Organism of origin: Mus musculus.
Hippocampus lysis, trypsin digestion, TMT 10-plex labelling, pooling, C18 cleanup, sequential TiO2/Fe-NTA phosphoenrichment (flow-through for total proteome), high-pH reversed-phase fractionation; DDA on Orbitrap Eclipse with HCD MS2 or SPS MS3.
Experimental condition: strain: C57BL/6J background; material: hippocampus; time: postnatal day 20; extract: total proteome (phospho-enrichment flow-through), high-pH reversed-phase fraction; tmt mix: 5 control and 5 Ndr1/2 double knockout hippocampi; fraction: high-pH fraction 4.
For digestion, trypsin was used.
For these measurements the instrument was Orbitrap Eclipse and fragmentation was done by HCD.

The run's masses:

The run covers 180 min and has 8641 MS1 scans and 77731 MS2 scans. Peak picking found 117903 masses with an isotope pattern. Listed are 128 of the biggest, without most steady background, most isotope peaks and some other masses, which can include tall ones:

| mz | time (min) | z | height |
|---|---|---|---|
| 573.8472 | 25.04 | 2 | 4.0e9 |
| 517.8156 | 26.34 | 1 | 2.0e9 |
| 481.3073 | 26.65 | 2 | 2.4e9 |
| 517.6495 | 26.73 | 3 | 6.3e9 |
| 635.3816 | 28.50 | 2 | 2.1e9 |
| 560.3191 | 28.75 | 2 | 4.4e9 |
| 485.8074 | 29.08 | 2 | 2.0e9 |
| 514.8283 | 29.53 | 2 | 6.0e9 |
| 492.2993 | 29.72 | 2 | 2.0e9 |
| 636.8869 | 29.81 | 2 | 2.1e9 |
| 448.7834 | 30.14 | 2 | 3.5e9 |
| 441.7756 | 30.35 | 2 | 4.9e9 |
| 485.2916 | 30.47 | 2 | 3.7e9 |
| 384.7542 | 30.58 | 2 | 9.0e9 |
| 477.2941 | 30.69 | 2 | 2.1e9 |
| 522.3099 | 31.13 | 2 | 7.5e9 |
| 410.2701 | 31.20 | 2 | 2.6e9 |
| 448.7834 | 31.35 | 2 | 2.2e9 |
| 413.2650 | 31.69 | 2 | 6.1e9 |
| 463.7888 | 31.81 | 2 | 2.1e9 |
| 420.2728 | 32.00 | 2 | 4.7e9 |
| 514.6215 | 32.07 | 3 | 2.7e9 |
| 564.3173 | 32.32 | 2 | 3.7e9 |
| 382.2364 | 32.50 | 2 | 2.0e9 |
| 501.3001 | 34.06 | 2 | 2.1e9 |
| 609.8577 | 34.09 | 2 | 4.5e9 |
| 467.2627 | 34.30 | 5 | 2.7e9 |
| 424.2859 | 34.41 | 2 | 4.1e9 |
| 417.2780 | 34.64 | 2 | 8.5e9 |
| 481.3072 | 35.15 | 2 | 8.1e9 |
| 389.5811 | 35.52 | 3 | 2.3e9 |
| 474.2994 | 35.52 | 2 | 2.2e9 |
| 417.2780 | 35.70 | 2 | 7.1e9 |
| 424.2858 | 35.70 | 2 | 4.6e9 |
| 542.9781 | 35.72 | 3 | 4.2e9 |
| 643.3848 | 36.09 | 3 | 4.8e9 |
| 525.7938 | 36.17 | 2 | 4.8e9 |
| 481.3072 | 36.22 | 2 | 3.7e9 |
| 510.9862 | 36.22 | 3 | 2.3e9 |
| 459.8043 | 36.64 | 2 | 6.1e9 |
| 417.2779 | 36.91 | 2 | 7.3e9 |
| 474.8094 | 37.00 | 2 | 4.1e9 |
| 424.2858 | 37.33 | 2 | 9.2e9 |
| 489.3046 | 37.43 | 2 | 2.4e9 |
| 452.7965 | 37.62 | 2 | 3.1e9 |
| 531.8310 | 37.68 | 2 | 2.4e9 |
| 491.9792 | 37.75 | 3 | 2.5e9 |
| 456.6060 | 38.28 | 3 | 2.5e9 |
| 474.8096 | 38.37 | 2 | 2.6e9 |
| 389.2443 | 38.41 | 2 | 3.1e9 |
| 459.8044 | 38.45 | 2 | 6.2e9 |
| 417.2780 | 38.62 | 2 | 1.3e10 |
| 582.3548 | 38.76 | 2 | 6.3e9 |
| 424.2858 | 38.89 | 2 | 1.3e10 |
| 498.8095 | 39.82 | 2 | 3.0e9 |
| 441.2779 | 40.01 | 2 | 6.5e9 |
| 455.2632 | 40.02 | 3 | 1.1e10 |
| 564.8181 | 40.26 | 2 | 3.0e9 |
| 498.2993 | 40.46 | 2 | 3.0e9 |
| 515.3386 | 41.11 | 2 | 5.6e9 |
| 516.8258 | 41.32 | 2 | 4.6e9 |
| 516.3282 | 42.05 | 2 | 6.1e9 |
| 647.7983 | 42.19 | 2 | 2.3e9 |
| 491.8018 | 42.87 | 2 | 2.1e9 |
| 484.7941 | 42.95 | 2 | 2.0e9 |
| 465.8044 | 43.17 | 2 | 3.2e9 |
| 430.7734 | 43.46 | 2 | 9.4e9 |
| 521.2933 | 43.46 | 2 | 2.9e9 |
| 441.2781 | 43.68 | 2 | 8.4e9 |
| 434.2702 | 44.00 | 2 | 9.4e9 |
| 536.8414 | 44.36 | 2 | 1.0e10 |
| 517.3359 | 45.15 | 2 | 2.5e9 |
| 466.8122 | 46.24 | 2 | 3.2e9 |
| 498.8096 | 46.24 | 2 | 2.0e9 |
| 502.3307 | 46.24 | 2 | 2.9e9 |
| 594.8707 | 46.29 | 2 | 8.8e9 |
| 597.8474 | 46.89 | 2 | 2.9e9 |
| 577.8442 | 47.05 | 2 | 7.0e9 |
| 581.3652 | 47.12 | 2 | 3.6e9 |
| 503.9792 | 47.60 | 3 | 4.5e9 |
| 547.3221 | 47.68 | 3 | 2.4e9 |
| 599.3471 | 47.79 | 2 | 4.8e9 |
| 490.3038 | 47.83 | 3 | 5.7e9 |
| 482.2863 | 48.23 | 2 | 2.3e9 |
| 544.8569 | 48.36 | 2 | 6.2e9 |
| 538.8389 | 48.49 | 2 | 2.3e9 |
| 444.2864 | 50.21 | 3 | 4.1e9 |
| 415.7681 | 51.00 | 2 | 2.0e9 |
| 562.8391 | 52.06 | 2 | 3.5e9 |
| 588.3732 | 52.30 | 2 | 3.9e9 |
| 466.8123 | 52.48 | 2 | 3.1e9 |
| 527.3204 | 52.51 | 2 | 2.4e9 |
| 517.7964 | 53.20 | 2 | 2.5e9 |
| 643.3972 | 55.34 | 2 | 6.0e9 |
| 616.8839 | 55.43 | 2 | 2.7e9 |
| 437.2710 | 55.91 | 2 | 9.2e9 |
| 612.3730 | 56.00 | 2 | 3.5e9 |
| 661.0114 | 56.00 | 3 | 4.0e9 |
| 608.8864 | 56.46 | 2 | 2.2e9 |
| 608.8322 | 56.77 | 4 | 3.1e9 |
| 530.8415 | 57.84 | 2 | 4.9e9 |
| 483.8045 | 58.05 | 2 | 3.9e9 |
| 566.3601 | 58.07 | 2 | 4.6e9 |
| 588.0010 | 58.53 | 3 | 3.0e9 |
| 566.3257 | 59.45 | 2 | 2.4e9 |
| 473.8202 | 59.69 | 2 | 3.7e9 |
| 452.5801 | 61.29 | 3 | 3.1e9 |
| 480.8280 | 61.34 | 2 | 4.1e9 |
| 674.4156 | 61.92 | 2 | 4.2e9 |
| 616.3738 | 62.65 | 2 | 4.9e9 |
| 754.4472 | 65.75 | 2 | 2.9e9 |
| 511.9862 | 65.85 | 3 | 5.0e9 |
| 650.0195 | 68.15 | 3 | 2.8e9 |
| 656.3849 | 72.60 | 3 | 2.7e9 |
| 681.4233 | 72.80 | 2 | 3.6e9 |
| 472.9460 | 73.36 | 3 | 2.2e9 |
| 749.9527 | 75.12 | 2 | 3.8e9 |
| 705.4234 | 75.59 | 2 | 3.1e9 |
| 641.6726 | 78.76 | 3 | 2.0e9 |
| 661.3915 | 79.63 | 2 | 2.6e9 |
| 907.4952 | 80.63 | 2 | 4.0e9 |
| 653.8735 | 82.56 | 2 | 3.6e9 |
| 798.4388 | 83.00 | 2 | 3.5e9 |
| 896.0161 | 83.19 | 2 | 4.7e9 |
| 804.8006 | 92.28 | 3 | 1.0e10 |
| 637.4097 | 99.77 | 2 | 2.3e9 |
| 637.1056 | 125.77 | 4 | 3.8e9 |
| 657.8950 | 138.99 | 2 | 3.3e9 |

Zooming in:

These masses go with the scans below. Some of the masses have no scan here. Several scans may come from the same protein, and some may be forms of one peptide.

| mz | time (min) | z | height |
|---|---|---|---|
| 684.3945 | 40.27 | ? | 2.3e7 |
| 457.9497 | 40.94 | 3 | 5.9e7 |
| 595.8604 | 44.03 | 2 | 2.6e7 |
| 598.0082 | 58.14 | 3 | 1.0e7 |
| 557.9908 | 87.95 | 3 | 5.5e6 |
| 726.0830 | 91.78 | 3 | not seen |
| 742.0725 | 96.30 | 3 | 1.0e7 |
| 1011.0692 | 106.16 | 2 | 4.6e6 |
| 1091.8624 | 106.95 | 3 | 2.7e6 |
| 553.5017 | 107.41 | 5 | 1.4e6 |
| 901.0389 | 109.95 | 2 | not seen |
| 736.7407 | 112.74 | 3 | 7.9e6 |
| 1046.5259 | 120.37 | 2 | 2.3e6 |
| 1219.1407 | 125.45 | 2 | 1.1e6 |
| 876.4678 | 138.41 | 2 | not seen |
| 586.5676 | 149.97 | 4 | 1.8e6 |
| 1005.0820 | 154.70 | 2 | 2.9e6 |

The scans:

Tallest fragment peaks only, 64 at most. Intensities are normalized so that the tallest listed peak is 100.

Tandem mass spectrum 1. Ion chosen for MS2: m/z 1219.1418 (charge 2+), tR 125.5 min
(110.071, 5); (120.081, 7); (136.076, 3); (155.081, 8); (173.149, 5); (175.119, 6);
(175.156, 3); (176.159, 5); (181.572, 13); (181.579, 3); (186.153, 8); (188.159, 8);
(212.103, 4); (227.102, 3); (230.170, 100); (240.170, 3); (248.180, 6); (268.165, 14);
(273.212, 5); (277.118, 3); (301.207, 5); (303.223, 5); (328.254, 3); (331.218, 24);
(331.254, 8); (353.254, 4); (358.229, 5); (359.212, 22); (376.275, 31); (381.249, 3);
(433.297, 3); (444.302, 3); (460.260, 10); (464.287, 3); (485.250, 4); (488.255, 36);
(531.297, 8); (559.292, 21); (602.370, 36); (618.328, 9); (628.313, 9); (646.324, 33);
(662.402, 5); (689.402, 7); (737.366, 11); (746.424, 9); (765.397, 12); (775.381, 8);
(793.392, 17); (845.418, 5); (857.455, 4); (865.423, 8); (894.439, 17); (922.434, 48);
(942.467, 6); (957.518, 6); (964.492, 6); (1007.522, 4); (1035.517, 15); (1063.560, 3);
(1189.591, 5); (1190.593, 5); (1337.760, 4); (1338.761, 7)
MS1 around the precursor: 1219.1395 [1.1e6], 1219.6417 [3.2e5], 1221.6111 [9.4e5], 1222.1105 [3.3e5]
Sequence: [+229.1629]-EEASFELPGLLM[+15.9949]QGSPEK[+229.1629] as its M+1 isotope, probability 95%
Source protein: Rab11 family-interacting protein 2 (Rab11fip2, G3XA57)
What each peak is:
imm(F) 120.081
int(PG) 155.081
int(PE) 227.102
tag ion 230.170
int(LPG) 268.165
int(FE) 277.118
a1 331.218
b1 359.212
y1 376.275
int(LPGL) 381.249
a2 460.260
b2 488.255
a3 531.297
b3 559.292
y3 602.370
a4 618.328
b4-H2O 628.313
b4 646.324
y4 689.402
y5 746.424
a5 765.397
b5-H2O 775.381
b5 793.392
y6-NH3 857.455
a6 894.439
b6 922.434
y7-CH4SO 957.518
a7 1007.522
b7 1035.517
b9 1189.591
b9 iso1 1190.593
y11-CH4SO 1337.760
y11-CH4SO iso1 1338.761

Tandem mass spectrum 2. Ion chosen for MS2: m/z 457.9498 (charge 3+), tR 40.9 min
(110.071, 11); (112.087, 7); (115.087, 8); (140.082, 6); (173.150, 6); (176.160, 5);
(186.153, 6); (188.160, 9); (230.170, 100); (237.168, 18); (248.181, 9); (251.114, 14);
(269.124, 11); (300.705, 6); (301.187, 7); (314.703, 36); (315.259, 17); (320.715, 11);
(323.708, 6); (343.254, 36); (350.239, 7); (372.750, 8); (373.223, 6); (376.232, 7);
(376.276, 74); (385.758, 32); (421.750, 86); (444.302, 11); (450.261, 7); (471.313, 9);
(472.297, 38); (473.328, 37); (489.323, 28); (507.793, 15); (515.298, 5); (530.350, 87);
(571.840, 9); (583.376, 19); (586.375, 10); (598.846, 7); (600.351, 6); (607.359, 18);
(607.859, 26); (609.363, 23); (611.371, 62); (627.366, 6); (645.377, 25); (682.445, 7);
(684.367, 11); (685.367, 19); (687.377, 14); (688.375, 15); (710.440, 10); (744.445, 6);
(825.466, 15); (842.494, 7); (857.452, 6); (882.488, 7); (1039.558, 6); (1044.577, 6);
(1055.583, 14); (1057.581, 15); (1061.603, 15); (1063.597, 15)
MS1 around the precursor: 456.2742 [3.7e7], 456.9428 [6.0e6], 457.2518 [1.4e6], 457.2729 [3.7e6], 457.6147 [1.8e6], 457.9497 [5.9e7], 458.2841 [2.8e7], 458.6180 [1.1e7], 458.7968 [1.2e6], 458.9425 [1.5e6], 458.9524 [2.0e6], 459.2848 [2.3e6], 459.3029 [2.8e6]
Sequence: [+229.1629]-LERVDGPK[+229.1629], probability 99%
Source protein: Ras-related GTP-binding protein A (Rraga, Q80X95) (or a close relative)
What each peak is:
imm(R-NH3) 112.087
tag ion 230.170
y2^2 237.168
b3^2 314.703
a1 315.259
b1 343.254
y1 376.276
b5^2 421.750
a2 444.302
b6^2 450.261
b2 472.297
y2 473.328
y7^2 515.298
y3 530.350
b3-NH3 611.371
y4-H2O 627.366
y4 645.377
b4-NH3 710.440
y5 744.445
b5-NH3 825.466
b5 842.494
b6-NH3 882.488

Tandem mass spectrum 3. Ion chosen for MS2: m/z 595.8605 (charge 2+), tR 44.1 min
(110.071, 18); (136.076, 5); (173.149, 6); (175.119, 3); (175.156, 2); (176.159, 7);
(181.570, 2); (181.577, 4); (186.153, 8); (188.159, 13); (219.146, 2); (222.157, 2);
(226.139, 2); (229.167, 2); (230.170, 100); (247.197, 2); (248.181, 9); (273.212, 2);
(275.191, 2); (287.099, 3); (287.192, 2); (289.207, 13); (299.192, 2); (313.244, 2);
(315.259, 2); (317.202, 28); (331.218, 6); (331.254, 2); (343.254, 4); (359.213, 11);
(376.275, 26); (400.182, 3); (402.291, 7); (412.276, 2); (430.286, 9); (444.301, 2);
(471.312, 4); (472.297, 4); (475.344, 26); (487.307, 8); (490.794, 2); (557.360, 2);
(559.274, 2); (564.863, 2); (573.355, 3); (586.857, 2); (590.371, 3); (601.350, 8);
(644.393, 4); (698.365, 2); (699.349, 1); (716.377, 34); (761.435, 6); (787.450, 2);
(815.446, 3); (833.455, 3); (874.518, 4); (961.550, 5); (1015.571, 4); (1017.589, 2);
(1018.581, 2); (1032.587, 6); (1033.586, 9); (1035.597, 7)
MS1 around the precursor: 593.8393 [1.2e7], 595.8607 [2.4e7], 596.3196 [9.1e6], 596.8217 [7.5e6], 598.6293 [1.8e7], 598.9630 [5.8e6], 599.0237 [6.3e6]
Sequence: [+229.1629]-SLGNDVK[+229.1629], probability 99%
Source protein: Protein Njmu-R1 (Q9CYI0)
What each peak is:
tag ion 230.170
int(GND) 287.099
a1 289.207
b1 317.202
y1 376.275
int(LGND) 400.182
a2 402.291
b2-H2O 412.276
b2 430.286
y2 475.344
b3 487.307
a4 573.355
precursor-H2O^2 586.857
y3 590.371
b4 601.350
b5-H2O 698.365
b5-NH3 699.349
b5 716.377
y5 761.435
a6 787.450
b6 815.446
y6 874.518

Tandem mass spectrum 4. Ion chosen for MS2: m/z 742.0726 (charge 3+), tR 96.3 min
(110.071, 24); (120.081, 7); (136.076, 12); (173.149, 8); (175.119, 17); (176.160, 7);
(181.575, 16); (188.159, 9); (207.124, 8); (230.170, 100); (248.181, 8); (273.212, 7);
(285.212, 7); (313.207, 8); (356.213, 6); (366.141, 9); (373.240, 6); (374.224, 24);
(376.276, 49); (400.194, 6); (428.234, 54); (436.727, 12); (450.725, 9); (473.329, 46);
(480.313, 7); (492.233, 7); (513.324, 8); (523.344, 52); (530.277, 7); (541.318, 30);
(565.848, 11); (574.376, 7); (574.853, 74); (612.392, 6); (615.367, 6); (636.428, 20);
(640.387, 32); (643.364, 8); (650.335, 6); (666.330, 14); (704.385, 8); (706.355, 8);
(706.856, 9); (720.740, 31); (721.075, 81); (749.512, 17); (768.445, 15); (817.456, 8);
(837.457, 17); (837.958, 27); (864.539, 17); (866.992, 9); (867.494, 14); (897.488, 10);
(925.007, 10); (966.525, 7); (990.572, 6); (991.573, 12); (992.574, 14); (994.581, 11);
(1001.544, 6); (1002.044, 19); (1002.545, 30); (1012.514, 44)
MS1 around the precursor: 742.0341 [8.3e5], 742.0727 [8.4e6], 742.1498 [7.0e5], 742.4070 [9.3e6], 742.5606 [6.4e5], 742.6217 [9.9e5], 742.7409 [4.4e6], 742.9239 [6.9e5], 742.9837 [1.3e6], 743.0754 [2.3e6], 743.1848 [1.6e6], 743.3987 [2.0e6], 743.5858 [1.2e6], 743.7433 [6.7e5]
Sequence: [+229.1629]-M[+15.9949]DLVQEDQRDLIFK[+229.1629], probability 99%
Source protein: Ras-related GTP-binding protein A (Rraga, Q80X95) (or a close relative)
What each peak is:
imm(F) 120.081
tag ion 230.170
y1 376.276
int(DQR) 400.194
b2-CH4SO 428.234
b2 492.233
y2 523.344
b3-CH4SO 541.318
y7-H2O^2 565.848
y7^2 574.853
y3 636.428
b4-CH4SO 640.387
b4 704.385
precursor-CH4SO^3 720.740
y4 749.512
b5-CH4SO 768.445
y5 864.539
y12^2 866.992
y12^2 iso1 867.494
b6-CH4SO 897.488
b7-CH4SO 1012.514

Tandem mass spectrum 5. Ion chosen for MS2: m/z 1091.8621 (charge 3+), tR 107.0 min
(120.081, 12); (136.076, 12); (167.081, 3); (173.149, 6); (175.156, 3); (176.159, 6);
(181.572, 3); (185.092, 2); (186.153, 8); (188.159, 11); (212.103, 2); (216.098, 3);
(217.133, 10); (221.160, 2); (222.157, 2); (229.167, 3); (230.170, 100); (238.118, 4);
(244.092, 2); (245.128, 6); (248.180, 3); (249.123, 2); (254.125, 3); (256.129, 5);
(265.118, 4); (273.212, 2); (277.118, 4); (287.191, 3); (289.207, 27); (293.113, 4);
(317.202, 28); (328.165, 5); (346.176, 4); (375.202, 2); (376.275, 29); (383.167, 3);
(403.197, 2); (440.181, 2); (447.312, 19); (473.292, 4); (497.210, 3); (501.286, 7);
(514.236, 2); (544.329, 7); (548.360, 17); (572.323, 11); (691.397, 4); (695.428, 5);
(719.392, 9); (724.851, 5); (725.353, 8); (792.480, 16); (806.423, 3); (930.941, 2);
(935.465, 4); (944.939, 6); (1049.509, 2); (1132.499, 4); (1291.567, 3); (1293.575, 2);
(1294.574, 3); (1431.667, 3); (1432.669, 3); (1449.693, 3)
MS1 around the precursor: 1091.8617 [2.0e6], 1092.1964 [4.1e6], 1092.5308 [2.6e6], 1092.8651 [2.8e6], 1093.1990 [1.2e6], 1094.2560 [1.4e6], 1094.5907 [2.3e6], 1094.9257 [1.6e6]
Sequence: [+229.1629]-SPSAFSENRQDYFEYESTNPFTAK[+229.1629], probability 99%
Source protein: Rab11 family-interacting protein 2 (Rab11fip2, G3XA57)
What each peak is:
imm(F) 120.081
imm(Y) 136.076
int(PS-H2O) 167.081
int(PS) 185.092
int(NP) 212.103
int(TN) 216.098
int(PF-CO) 217.133
tag ion 230.170
int(PSA-H2O) 238.118
int(EN) 244.092
int(PF) 245.128
int(FT) 249.123
int(PSA) 256.129
int(EY-CO) 265.118
int(FE) 277.118
a1 289.207
int(EY) 293.113
b1 317.202
int(PFT-H2O) 328.165
int(PFT) 346.176
y1 376.275
int(PSAF) 403.197
int(YFE) 440.181
y2 447.312
a3 473.292
b3 501.286
int(NRQD) 514.236
a4 544.329
y3 548.360
b4 572.323
a5 691.397
y4 695.428
b5 719.392
b11^2 724.851
b11^2 iso1 725.353
y5 792.480
b6 806.423
b7 935.465
b8 1049.509
b11-NH3 1431.667
b11-NH3 iso1 1432.669

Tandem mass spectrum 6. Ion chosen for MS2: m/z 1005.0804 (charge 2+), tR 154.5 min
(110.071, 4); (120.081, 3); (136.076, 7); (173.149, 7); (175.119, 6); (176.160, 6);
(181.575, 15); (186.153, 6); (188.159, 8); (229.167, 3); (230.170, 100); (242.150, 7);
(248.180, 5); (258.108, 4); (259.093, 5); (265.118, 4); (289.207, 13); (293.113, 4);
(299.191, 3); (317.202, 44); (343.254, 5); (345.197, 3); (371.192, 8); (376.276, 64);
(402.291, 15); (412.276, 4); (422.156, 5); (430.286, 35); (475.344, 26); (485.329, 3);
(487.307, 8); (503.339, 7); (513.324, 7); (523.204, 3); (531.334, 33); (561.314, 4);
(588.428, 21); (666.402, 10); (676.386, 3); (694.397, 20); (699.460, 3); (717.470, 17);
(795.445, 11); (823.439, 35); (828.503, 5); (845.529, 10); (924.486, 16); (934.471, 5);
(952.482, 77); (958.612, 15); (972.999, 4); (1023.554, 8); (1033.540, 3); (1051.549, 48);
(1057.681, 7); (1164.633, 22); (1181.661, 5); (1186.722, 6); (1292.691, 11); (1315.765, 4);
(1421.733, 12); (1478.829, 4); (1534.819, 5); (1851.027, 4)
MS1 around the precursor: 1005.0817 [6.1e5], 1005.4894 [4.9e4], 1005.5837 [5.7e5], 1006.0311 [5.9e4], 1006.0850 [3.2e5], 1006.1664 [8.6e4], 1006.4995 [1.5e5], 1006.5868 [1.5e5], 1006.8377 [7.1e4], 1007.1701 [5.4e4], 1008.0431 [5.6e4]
Sequence: [+229.1629]-SLTYEEVLQELVK[+229.1629], probability 99%
Source protein: Rab11 family-interacting protein 2 (Rab11fip2, G3XA57)
What each peak is:
imm(Y) 136.076
tag ion 230.170
int(LQ) 242.150
int(QE) 258.108
int(EE) 259.093
int(TY) 265.118
a1 289.207
int(YE) 293.113
b1 317.202
int(LQE) 371.192
y1 376.276
a2 402.291
b2-H2O 412.276
int(YEE) 422.156
b2 430.286
y2 475.344
a3 503.339
b3-H2O 513.324
int(TYEE) 523.204
b3 531.334
y3 588.428
a4 666.402
b4-H2O 676.386
b4 694.397
y4-H2O 699.460
y4 717.470
a5 795.445
b5 823.439
y5-NH3 828.503
y5 845.529
a6 924.486
b6-H2O 934.471
b6 952.482
y6 958.612
a7 1023.554
b7-H2O 1033.540
b7 1051.549
y7 1057.681
b8 1164.633
y8 1186.722
b9 1292.691
y9 1315.765
b10 1421.733
y10 1478.829
b11 1534.819

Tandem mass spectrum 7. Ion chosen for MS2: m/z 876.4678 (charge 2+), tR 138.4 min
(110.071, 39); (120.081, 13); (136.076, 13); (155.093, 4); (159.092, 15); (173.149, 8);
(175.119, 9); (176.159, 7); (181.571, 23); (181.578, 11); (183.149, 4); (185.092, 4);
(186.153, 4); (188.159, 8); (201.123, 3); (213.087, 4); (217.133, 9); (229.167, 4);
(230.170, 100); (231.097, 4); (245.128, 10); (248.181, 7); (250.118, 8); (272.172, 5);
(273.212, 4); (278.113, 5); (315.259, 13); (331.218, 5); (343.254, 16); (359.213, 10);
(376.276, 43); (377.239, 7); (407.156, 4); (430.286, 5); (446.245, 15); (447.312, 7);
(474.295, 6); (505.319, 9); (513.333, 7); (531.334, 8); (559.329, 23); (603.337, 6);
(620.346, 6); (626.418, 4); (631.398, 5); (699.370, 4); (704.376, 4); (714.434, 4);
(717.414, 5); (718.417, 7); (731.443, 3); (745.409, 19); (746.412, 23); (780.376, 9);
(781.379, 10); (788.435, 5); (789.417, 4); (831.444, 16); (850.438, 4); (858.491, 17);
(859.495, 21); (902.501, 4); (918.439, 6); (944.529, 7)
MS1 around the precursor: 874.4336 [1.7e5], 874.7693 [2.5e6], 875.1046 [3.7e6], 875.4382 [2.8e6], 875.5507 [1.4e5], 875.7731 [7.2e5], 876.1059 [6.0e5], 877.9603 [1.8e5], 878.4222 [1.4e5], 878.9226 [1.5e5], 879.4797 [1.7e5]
Sequence: [+229.1629]-LMEWLEESEK[+229.1629], probability 99%
Source protein: Dystonin (Dst, Q91ZU6)
What each peak is:
imm(W) 159.092
tag ion 230.170
a1 315.259
b1 343.254
y1 376.276
b2 474.295
y2 505.319
b3 603.337
b4 789.417
y5 850.438
b5 902.501

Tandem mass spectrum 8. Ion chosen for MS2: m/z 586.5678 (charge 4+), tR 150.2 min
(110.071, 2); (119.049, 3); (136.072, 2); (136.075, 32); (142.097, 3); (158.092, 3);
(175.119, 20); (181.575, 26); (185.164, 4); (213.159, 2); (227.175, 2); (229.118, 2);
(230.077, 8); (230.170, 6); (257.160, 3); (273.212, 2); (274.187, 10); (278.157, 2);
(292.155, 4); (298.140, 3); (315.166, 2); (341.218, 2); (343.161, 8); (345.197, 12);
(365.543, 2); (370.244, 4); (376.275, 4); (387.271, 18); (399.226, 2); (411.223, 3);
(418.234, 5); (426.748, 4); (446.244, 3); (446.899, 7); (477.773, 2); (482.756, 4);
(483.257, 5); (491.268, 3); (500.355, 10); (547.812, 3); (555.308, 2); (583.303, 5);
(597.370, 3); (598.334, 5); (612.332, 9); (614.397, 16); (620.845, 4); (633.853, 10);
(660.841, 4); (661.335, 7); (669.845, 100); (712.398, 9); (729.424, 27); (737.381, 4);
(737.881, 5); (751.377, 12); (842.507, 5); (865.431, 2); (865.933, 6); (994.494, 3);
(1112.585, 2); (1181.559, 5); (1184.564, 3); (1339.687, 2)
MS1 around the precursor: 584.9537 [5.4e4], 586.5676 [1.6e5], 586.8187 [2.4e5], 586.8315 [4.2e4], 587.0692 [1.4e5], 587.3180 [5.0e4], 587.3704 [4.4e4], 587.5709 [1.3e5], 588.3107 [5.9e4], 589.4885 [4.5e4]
Sequence: [+229.1629]-DTHIRELEDYIDNLLVR, probability 99%
Source protein: Rab11 family-interacting protein 2 (Rab11fip2, G3XA57)
What each peak is:
imm(H) 110.071
imm(Y) 136.075
y1-NH3 158.092
y1 175.119
int(LV-CO) 185.164
int(LV) 213.159
int(LL) 227.175
int(ID) 229.118
int(DN) 230.077
tag ion 230.170
y2-NH3 257.160
y2 274.187
b3^2 292.155
int(NLL) 341.218
int(IDN) 343.161
b1 345.197
b7^3 365.543
y3-NH3 370.244
y3 387.271
b5-NH3^2 418.234
b5^2 426.748
b2 446.244
b9^3 446.899
b6-NH3^2 482.756
b6^2 491.268
y4 500.355
b7^2 547.812
a3 555.308
b3 583.303
y5-NH3 597.370
b8^2 612.332
y5 614.397
b9-H2O^2 660.841
b9-NH3^2 661.335
b9^2 669.845
y6-NH3 712.398
y6 729.424
y12-H2O^2 737.381
y12-NH3^2 737.881
b10^2 751.377
y7 842.507
b12^2 865.431

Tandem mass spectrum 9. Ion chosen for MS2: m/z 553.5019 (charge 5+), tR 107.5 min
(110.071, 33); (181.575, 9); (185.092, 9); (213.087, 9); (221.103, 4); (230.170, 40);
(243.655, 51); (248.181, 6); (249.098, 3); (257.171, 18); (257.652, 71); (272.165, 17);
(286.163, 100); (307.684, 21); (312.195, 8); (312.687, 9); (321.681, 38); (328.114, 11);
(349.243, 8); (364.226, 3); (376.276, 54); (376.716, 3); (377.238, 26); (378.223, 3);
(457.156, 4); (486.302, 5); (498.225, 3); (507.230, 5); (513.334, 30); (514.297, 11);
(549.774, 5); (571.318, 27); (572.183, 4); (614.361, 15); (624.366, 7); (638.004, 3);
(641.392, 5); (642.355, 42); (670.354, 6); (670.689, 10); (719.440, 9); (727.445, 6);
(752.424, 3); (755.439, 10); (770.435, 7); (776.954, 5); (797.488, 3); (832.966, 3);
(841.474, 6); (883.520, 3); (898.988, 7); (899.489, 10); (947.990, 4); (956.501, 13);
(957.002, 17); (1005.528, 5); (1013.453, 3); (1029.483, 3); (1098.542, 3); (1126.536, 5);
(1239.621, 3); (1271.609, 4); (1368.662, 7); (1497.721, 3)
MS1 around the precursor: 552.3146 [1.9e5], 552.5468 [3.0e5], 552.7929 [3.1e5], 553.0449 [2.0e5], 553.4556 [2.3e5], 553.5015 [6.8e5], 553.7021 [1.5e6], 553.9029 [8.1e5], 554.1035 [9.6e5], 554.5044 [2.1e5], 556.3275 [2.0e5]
Sequence: [+229.1629]-FHGALPDDEDALRTLIEQHK[+229.1629], probability 99%
Source protein: Dystonin (Dst, Q91ZU6)
What each peak is:
imm(H) 110.071
int(PD-CO) 185.092
int(PD) 213.087
tag ion 230.170
y2^2 257.171
b2^2 257.652
b3^2 286.163
y3-NH3^2 312.687
b4^2 321.681
int(PDD) 328.114
a1 349.243
y1 376.276
y4-H2O^2 376.716
b1 377.238
b5^2 378.223
int(PDDE) 457.156
a2 486.302
y2 513.334
b2 514.297
b3 571.318
int(PDDED) 572.183
a4 614.361
y3-NH3 624.366
y14^3 638.004
y3 641.392
b4 642.355
y15^3 670.354
y15^3 iso1 670.689
y10^2 719.440
a5 727.445
y4-H2O 752.424
b5 755.439
y4 770.435
y11^2 776.954
y12-NH3^2 832.966
y12^2 841.474
y5 883.520
y13^2 898.988
y13^2 iso1 899.489
y14-NH3^2 947.990
y14^2 956.501
y14^2 iso1 957.002

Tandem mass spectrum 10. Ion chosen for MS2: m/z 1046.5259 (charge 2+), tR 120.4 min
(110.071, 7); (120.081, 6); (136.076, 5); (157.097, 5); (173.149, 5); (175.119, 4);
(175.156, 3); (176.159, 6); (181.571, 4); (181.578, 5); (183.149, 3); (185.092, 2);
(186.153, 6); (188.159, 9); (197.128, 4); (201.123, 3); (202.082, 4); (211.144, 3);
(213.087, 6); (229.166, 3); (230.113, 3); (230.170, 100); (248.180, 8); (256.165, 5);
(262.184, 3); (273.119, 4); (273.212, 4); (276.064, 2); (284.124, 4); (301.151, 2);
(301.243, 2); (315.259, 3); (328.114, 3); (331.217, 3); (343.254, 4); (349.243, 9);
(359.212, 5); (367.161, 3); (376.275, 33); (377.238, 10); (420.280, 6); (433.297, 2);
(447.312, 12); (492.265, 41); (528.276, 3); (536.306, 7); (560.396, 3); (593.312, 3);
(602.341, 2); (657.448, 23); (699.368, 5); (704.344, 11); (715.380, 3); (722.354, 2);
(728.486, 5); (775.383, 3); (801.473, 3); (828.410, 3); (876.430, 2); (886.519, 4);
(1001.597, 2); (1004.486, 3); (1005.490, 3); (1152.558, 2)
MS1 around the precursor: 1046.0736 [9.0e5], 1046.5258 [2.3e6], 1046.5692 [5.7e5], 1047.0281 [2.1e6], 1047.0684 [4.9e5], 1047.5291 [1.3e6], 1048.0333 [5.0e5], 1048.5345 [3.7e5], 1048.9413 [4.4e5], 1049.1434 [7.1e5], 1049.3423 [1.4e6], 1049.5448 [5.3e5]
Sequence: [+229.1629]-FDPDATQFIEYC[+57.0215]K[+229.1629], probability 99%
Source protein: Sodium channel protein type 8 subunit alpha (Scn8a, Q9WTU3)
What each peak is:
imm(F) 120.081
imm(Y) 136.076
tag ion 230.170
int(PDA) 284.124
int(ATQ) 301.151
int(DPD) 328.114
a1 349.243
y1 376.275
b1 377.238
b2 492.265
y2 536.306
y3 699.368
b4 704.344
b5 775.383
y4 828.410
b6 876.430
b7 1004.486
b7 iso1 1005.490

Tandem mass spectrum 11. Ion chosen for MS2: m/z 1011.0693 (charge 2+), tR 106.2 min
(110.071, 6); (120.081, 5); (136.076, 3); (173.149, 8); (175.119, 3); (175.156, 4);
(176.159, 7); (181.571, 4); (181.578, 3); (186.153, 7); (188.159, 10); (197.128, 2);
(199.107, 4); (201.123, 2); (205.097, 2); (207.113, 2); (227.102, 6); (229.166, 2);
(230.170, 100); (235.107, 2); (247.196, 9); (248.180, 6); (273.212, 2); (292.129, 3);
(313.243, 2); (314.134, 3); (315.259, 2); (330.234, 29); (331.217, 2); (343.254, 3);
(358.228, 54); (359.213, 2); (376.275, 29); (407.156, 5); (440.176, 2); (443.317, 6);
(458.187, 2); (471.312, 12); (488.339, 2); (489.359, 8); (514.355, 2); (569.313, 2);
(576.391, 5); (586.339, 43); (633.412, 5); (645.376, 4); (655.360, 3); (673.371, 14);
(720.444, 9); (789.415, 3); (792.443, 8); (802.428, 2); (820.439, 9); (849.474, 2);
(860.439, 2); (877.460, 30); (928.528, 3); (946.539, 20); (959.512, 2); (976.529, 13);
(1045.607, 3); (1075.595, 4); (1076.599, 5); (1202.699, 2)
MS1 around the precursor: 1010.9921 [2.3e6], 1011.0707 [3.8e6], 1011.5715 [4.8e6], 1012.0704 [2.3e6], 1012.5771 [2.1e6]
Sequence: [+229.1629]-QIDSFGVVPESGSLK[+229.1629], probability 99%
Source protein: Rab11 family-interacting protein 2 (Rab11fip2, G3XA57)
What each peak is:
imm(F) 120.081
int(VP) 197.128
int(PE-CO) 199.107
int(SL) 201.123
int(FG) 205.097
int(SF-CO) 207.113
int(PE) 227.102
tag ion 230.170
int(SF) 235.107
int(SFG) 292.129
int(PES) 314.134
a1 330.234
b1 358.228
y1 376.275
int(DSFG) 407.156
a2 443.317
int(PESGS) 458.187
b2 471.312
y2 489.359
b3-NH3 569.313
y3 576.391
b3 586.339
y4 633.412
a4 645.376
b4-H2O 655.360
b4 673.371
y5 720.444
a5 792.443
b5-H2O 802.428
b5 820.439
b6-NH3 860.439
b6 877.460
y7-H2O 928.528
y7 946.539
b7 976.529
y8 1045.607
b8 1075.595

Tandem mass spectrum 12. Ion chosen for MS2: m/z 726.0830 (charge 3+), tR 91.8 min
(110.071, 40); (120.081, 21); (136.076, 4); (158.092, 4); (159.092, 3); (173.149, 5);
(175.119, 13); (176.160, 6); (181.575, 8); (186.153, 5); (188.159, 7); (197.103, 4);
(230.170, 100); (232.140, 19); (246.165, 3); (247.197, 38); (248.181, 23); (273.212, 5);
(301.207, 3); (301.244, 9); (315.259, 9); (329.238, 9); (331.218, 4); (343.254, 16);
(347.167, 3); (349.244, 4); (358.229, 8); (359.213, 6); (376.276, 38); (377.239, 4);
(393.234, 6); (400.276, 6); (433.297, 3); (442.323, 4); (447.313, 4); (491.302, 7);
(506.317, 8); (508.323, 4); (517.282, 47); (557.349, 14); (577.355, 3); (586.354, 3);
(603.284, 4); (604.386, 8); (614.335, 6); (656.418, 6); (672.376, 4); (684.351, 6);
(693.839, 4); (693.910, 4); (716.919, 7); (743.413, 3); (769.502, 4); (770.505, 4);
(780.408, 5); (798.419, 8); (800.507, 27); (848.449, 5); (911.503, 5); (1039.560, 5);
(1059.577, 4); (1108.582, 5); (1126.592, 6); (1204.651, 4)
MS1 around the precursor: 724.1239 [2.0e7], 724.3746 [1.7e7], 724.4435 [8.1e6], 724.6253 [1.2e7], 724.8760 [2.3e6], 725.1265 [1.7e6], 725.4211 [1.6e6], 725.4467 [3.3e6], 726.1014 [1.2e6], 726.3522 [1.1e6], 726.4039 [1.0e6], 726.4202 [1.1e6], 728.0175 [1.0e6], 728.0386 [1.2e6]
Sequence: [+229.1629]-ATDPPSLQSHIPVLDK[+229.1629], probability 99%
Source protein: Dystonin (Dst, Q91ZU6)
What each peak is:
imm(H) 110.071
tag ion 230.170
a1 273.212
b1 301.207
y1 376.276
y2 491.302
b3 517.282
y3 604.386
b4 614.335
b6-H2O 780.408
b6 798.419
y5 800.507
b7 911.503
b8 1039.560
b9-H2O 1108.582
b9 1126.592

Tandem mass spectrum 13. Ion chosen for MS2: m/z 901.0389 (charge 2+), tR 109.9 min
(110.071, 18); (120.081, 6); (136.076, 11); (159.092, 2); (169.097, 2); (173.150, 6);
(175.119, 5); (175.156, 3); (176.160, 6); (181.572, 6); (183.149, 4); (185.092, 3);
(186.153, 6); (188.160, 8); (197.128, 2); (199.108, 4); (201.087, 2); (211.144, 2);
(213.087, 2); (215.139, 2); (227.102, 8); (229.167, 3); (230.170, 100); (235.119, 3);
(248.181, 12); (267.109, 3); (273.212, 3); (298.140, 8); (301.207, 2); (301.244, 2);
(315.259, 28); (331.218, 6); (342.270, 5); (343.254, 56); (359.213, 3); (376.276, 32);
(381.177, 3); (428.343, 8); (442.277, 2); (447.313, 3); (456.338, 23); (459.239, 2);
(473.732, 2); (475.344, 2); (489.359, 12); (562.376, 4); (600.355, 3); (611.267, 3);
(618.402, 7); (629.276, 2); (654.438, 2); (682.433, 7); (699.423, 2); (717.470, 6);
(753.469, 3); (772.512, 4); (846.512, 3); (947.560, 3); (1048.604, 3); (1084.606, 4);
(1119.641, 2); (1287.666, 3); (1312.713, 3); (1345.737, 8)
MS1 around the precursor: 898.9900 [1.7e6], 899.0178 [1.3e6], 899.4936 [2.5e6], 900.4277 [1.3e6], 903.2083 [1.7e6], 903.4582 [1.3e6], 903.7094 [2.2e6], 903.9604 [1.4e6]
Sequence: [+229.1629]-LLPEATTEVEIK[+229.1629], probability 99%
Source protein: Sodium channel protein type 8 subunit alpha (Scn8a, Q9WTU3)
What each peak is:
int(LP-CO) 183.149
int(PE-CO) 199.108
int(EA) 201.087
int(LP) 211.144
int(PE) 227.102
tag ion 230.170
int(PEA) 298.140
a1 315.259
b1 343.254
y1 376.276
a2 428.343
b2 456.338
y2 489.359
y3 618.402
int(PEATTE) 629.276
a4 654.438
b4 682.433
y4 717.470
b5 753.469
y5 846.512
y6 947.560
y7 1048.604
b8 1084.606
y8 1119.641
b10 1312.713
y10 1345.737

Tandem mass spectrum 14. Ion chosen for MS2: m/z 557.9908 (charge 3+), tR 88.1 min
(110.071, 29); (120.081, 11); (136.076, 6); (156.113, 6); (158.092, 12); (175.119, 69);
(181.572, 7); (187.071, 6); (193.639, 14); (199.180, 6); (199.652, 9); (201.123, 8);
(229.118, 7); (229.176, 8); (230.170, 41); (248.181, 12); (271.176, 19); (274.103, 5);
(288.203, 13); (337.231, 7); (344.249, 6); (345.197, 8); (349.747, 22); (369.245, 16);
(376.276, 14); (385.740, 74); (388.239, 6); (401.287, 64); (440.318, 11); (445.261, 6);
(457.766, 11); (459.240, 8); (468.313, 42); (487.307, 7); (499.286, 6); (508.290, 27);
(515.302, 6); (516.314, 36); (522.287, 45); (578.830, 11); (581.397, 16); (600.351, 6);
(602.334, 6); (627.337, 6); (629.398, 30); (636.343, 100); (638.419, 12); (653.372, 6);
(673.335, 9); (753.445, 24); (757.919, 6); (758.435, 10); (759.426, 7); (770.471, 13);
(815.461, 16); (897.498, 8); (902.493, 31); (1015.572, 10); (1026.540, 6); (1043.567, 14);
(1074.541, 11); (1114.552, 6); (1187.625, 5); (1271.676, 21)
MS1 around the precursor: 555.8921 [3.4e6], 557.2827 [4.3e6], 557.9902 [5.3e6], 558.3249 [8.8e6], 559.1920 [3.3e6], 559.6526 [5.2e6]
Sequence: [+229.1629]-RVLGDSGELDILR, probability 99%
Source protein: Sodium channel protein type 8 subunit alpha (Scn8a, Q9WTU3)
What each peak is:
y1-NH3 158.092
y1 175.119
int(GE) 187.071
b1^2 193.639
int(LD-CO) 201.123
int(LD) 229.118
tag ion 230.170
y2-NH3 271.176
int(SGE) 274.103
y2 288.203
b5^2 385.740
y3 401.287
b7^2 457.766
b2-NH3 468.313
y4-NH3 499.286
y4 516.314
b8^2 522.287
b9^2 578.830
b3-NH3 581.397
b10-H2O^2 627.337
y5 629.398
b10^2 636.343
b4-NH3 638.419
b5-NH3 753.445
y6 758.435
b5 770.471
y7 815.461
b7-NH3 897.498
y8 902.493
a8 1015.572
b8-NH3 1026.540
b8 1043.567
y10 1074.541
y11 1187.625
b10 1271.676

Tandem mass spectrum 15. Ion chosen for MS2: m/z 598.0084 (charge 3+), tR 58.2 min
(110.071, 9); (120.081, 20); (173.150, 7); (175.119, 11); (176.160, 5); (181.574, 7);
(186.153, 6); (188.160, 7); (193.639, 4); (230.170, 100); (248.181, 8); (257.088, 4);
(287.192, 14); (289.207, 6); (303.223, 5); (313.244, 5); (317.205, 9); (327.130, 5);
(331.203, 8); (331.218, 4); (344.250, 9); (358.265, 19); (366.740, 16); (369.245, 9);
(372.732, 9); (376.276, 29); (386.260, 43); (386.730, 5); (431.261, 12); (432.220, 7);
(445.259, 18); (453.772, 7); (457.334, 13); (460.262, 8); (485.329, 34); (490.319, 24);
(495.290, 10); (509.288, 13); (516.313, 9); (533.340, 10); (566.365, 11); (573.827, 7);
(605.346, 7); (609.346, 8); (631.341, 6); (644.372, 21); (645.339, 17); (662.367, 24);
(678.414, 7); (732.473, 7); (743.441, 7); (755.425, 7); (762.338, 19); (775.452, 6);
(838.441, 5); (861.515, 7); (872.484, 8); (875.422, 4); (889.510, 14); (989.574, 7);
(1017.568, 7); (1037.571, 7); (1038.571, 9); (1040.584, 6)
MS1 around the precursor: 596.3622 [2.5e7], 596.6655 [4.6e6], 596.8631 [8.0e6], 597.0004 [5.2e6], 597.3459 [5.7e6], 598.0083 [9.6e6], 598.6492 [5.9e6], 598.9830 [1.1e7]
Sequence: [+229.1629]-RFQVEQIGDNK[+229.1629], probability 99%
Source protein: Dystonin (Dst, Q91ZU6)
What each peak is:
imm(F) 120.081
b1^2 193.639
tag ion 230.170
b3^2 331.203
y1-H2O 358.265
y1 376.276
b5^2 445.259
y2 490.319
b6^2 509.288
b2-NH3 516.313
b2 533.340
y3 605.346
b3-NH3 644.372
y4-NH3 645.339
y4 662.367
b4-NH3 743.441
y5 775.452
a5 861.515
b5-NH3 872.484
b5 889.510
a6 989.574
b6 1017.568

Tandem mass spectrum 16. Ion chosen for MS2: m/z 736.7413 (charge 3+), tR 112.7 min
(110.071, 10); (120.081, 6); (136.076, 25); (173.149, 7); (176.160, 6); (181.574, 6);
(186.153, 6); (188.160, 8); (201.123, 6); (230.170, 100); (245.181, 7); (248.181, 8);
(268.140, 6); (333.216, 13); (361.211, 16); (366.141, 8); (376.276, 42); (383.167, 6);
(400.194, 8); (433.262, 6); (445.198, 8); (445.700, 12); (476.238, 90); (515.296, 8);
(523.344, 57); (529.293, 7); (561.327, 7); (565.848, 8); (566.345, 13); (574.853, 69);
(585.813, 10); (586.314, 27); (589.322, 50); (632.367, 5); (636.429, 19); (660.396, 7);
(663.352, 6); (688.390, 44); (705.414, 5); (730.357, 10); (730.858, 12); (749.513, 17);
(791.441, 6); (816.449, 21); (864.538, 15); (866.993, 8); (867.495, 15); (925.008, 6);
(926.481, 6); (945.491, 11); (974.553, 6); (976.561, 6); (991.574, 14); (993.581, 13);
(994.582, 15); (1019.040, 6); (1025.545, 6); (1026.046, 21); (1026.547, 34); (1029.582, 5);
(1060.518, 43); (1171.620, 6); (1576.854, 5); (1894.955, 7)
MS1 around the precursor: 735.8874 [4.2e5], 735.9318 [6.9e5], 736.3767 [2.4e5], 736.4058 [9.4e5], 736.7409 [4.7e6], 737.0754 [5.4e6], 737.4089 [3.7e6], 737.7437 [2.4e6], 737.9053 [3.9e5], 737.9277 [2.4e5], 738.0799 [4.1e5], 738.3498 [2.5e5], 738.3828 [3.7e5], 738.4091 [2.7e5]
Against scan 4, this peptide measures about 15.99 Da lighter. Recurring here: that scan's y1, y2, y3, y4, y5, y7^2 and y12^2. Moved by the same mass: scan 4's b2 to 476.238, b4 to 688.390.
Sequence: [+229.1629]-MDLVQEDQRDLIFK[+229.1629], probability 99%
Source protein: Ras-related GTP-binding protein A (Rraga, Q80X95) (or a close relative)
What each peak is:
imm(F) 120.081
tag ion 230.170
a1 333.216
b1 361.211
y1 376.276
int(DQR) 400.194
b2 476.238
y2 523.344
a3 561.327
y7-H2O^2 565.848
y7-NH3^2 566.345
y7^2 574.853
b3 589.322
y8^2 632.367
y3 636.429
a4 660.396
b4 688.390
b10^2 730.357
b10^2 iso1 730.858
y4 749.513
b5 816.449
y5 864.538
y12^2 866.993
y12^2 iso1 867.495
b6 945.491
b7 1060.518

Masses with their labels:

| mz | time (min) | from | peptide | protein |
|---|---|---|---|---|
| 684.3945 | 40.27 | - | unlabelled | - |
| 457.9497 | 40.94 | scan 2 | [+229.1629]-LERVDGPK[+229.1629] | Rraga (or a close relative) |
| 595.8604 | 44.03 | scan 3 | [+229.1629]-SLGNDVK[+229.1629] | Protein Njmu-R1 (Q9CYI0) |
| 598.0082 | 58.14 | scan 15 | [+229.1629]-RFQVEQIGDNK[+229.1629] | Dst |
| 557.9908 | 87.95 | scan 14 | [+229.1629]-RVLGDSGELDILR | Scn8a |
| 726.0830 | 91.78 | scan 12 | [+229.1629]-ATDPPSLQSHIPVLDK[+229.1629] | Dst |
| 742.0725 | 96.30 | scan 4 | [+229.1629]-M[+15.9949]DLVQEDQRDLIFK[+229.1629] | Rraga (or a close relative) |
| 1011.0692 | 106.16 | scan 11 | [+229.1629]-QIDSFGVVPESGSLK[+229.1629] | Rab11fip2 |
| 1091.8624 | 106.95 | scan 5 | [+229.1629]-SPSAFSENRQDYFEYESTNPFTAK[+229.1629] | Rab11fip2 |
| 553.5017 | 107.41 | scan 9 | [+229.1629]-FHGALPDDEDALRTLIEQHK[+229.1629] | Dst |
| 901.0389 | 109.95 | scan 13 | [+229.1629]-LLPEATTEVEIK[+229.1629] | Scn8a |
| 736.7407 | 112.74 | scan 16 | [+229.1629]-MDLVQEDQRDLIFK[+229.1629] | Rraga (or a close relative) |
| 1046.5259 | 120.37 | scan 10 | [+229.1629]-FDPDATQFIEYC[+57.0215]K[+229.1629] | Scn8a |
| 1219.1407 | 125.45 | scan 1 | [+229.1629]-EEASFELPGLLM[+15.9949]QGSPEK[+229.1629] as its M+1 isotope | Rab11fip2 |
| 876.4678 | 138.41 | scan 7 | [+229.1629]-LMEWLEESEK[+229.1629] | Dst |
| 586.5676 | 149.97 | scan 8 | [+229.1629]-DTHIRELEDYIDNLLVR | Rab11fip2 |
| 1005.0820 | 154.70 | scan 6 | [+229.1629]-SLTYEEVLQELVK[+229.1629] | Rab11fip2 |

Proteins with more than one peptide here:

- Scans 1, 5, 6, 8 and 11: 5 peptides of Rab11 family-interacting protein 2 (Rab11fip2, G3XA57). These scans cover residues 62-79, 255-269, 388-411, 450-462 and 471-487 of its 512 residues.
- Scans 2, 4 and 16: 2 peptides of Ras-related GTP-binding protein A (Rraga, Q80X95). These scans cover residues 129-142 and 300-307 of its 313 residues. Each could also come from a close relative.
- Scans 7, 9, 12 and 15: 4 peptides of Dystonin (Dst, Q91ZU6). These scans cover residues 6538-6547, 6769-6788, 6923-6938 and 7116-7126 of its 7393 residues.
- Scans 10, 13 and 14: 3 peptides of Sodium channel protein type 8 subunit alpha (Scn8a, Q9WTU3). These scans cover residues 661-672, 1793-1805 and 1852-1864 of its 1978 residues.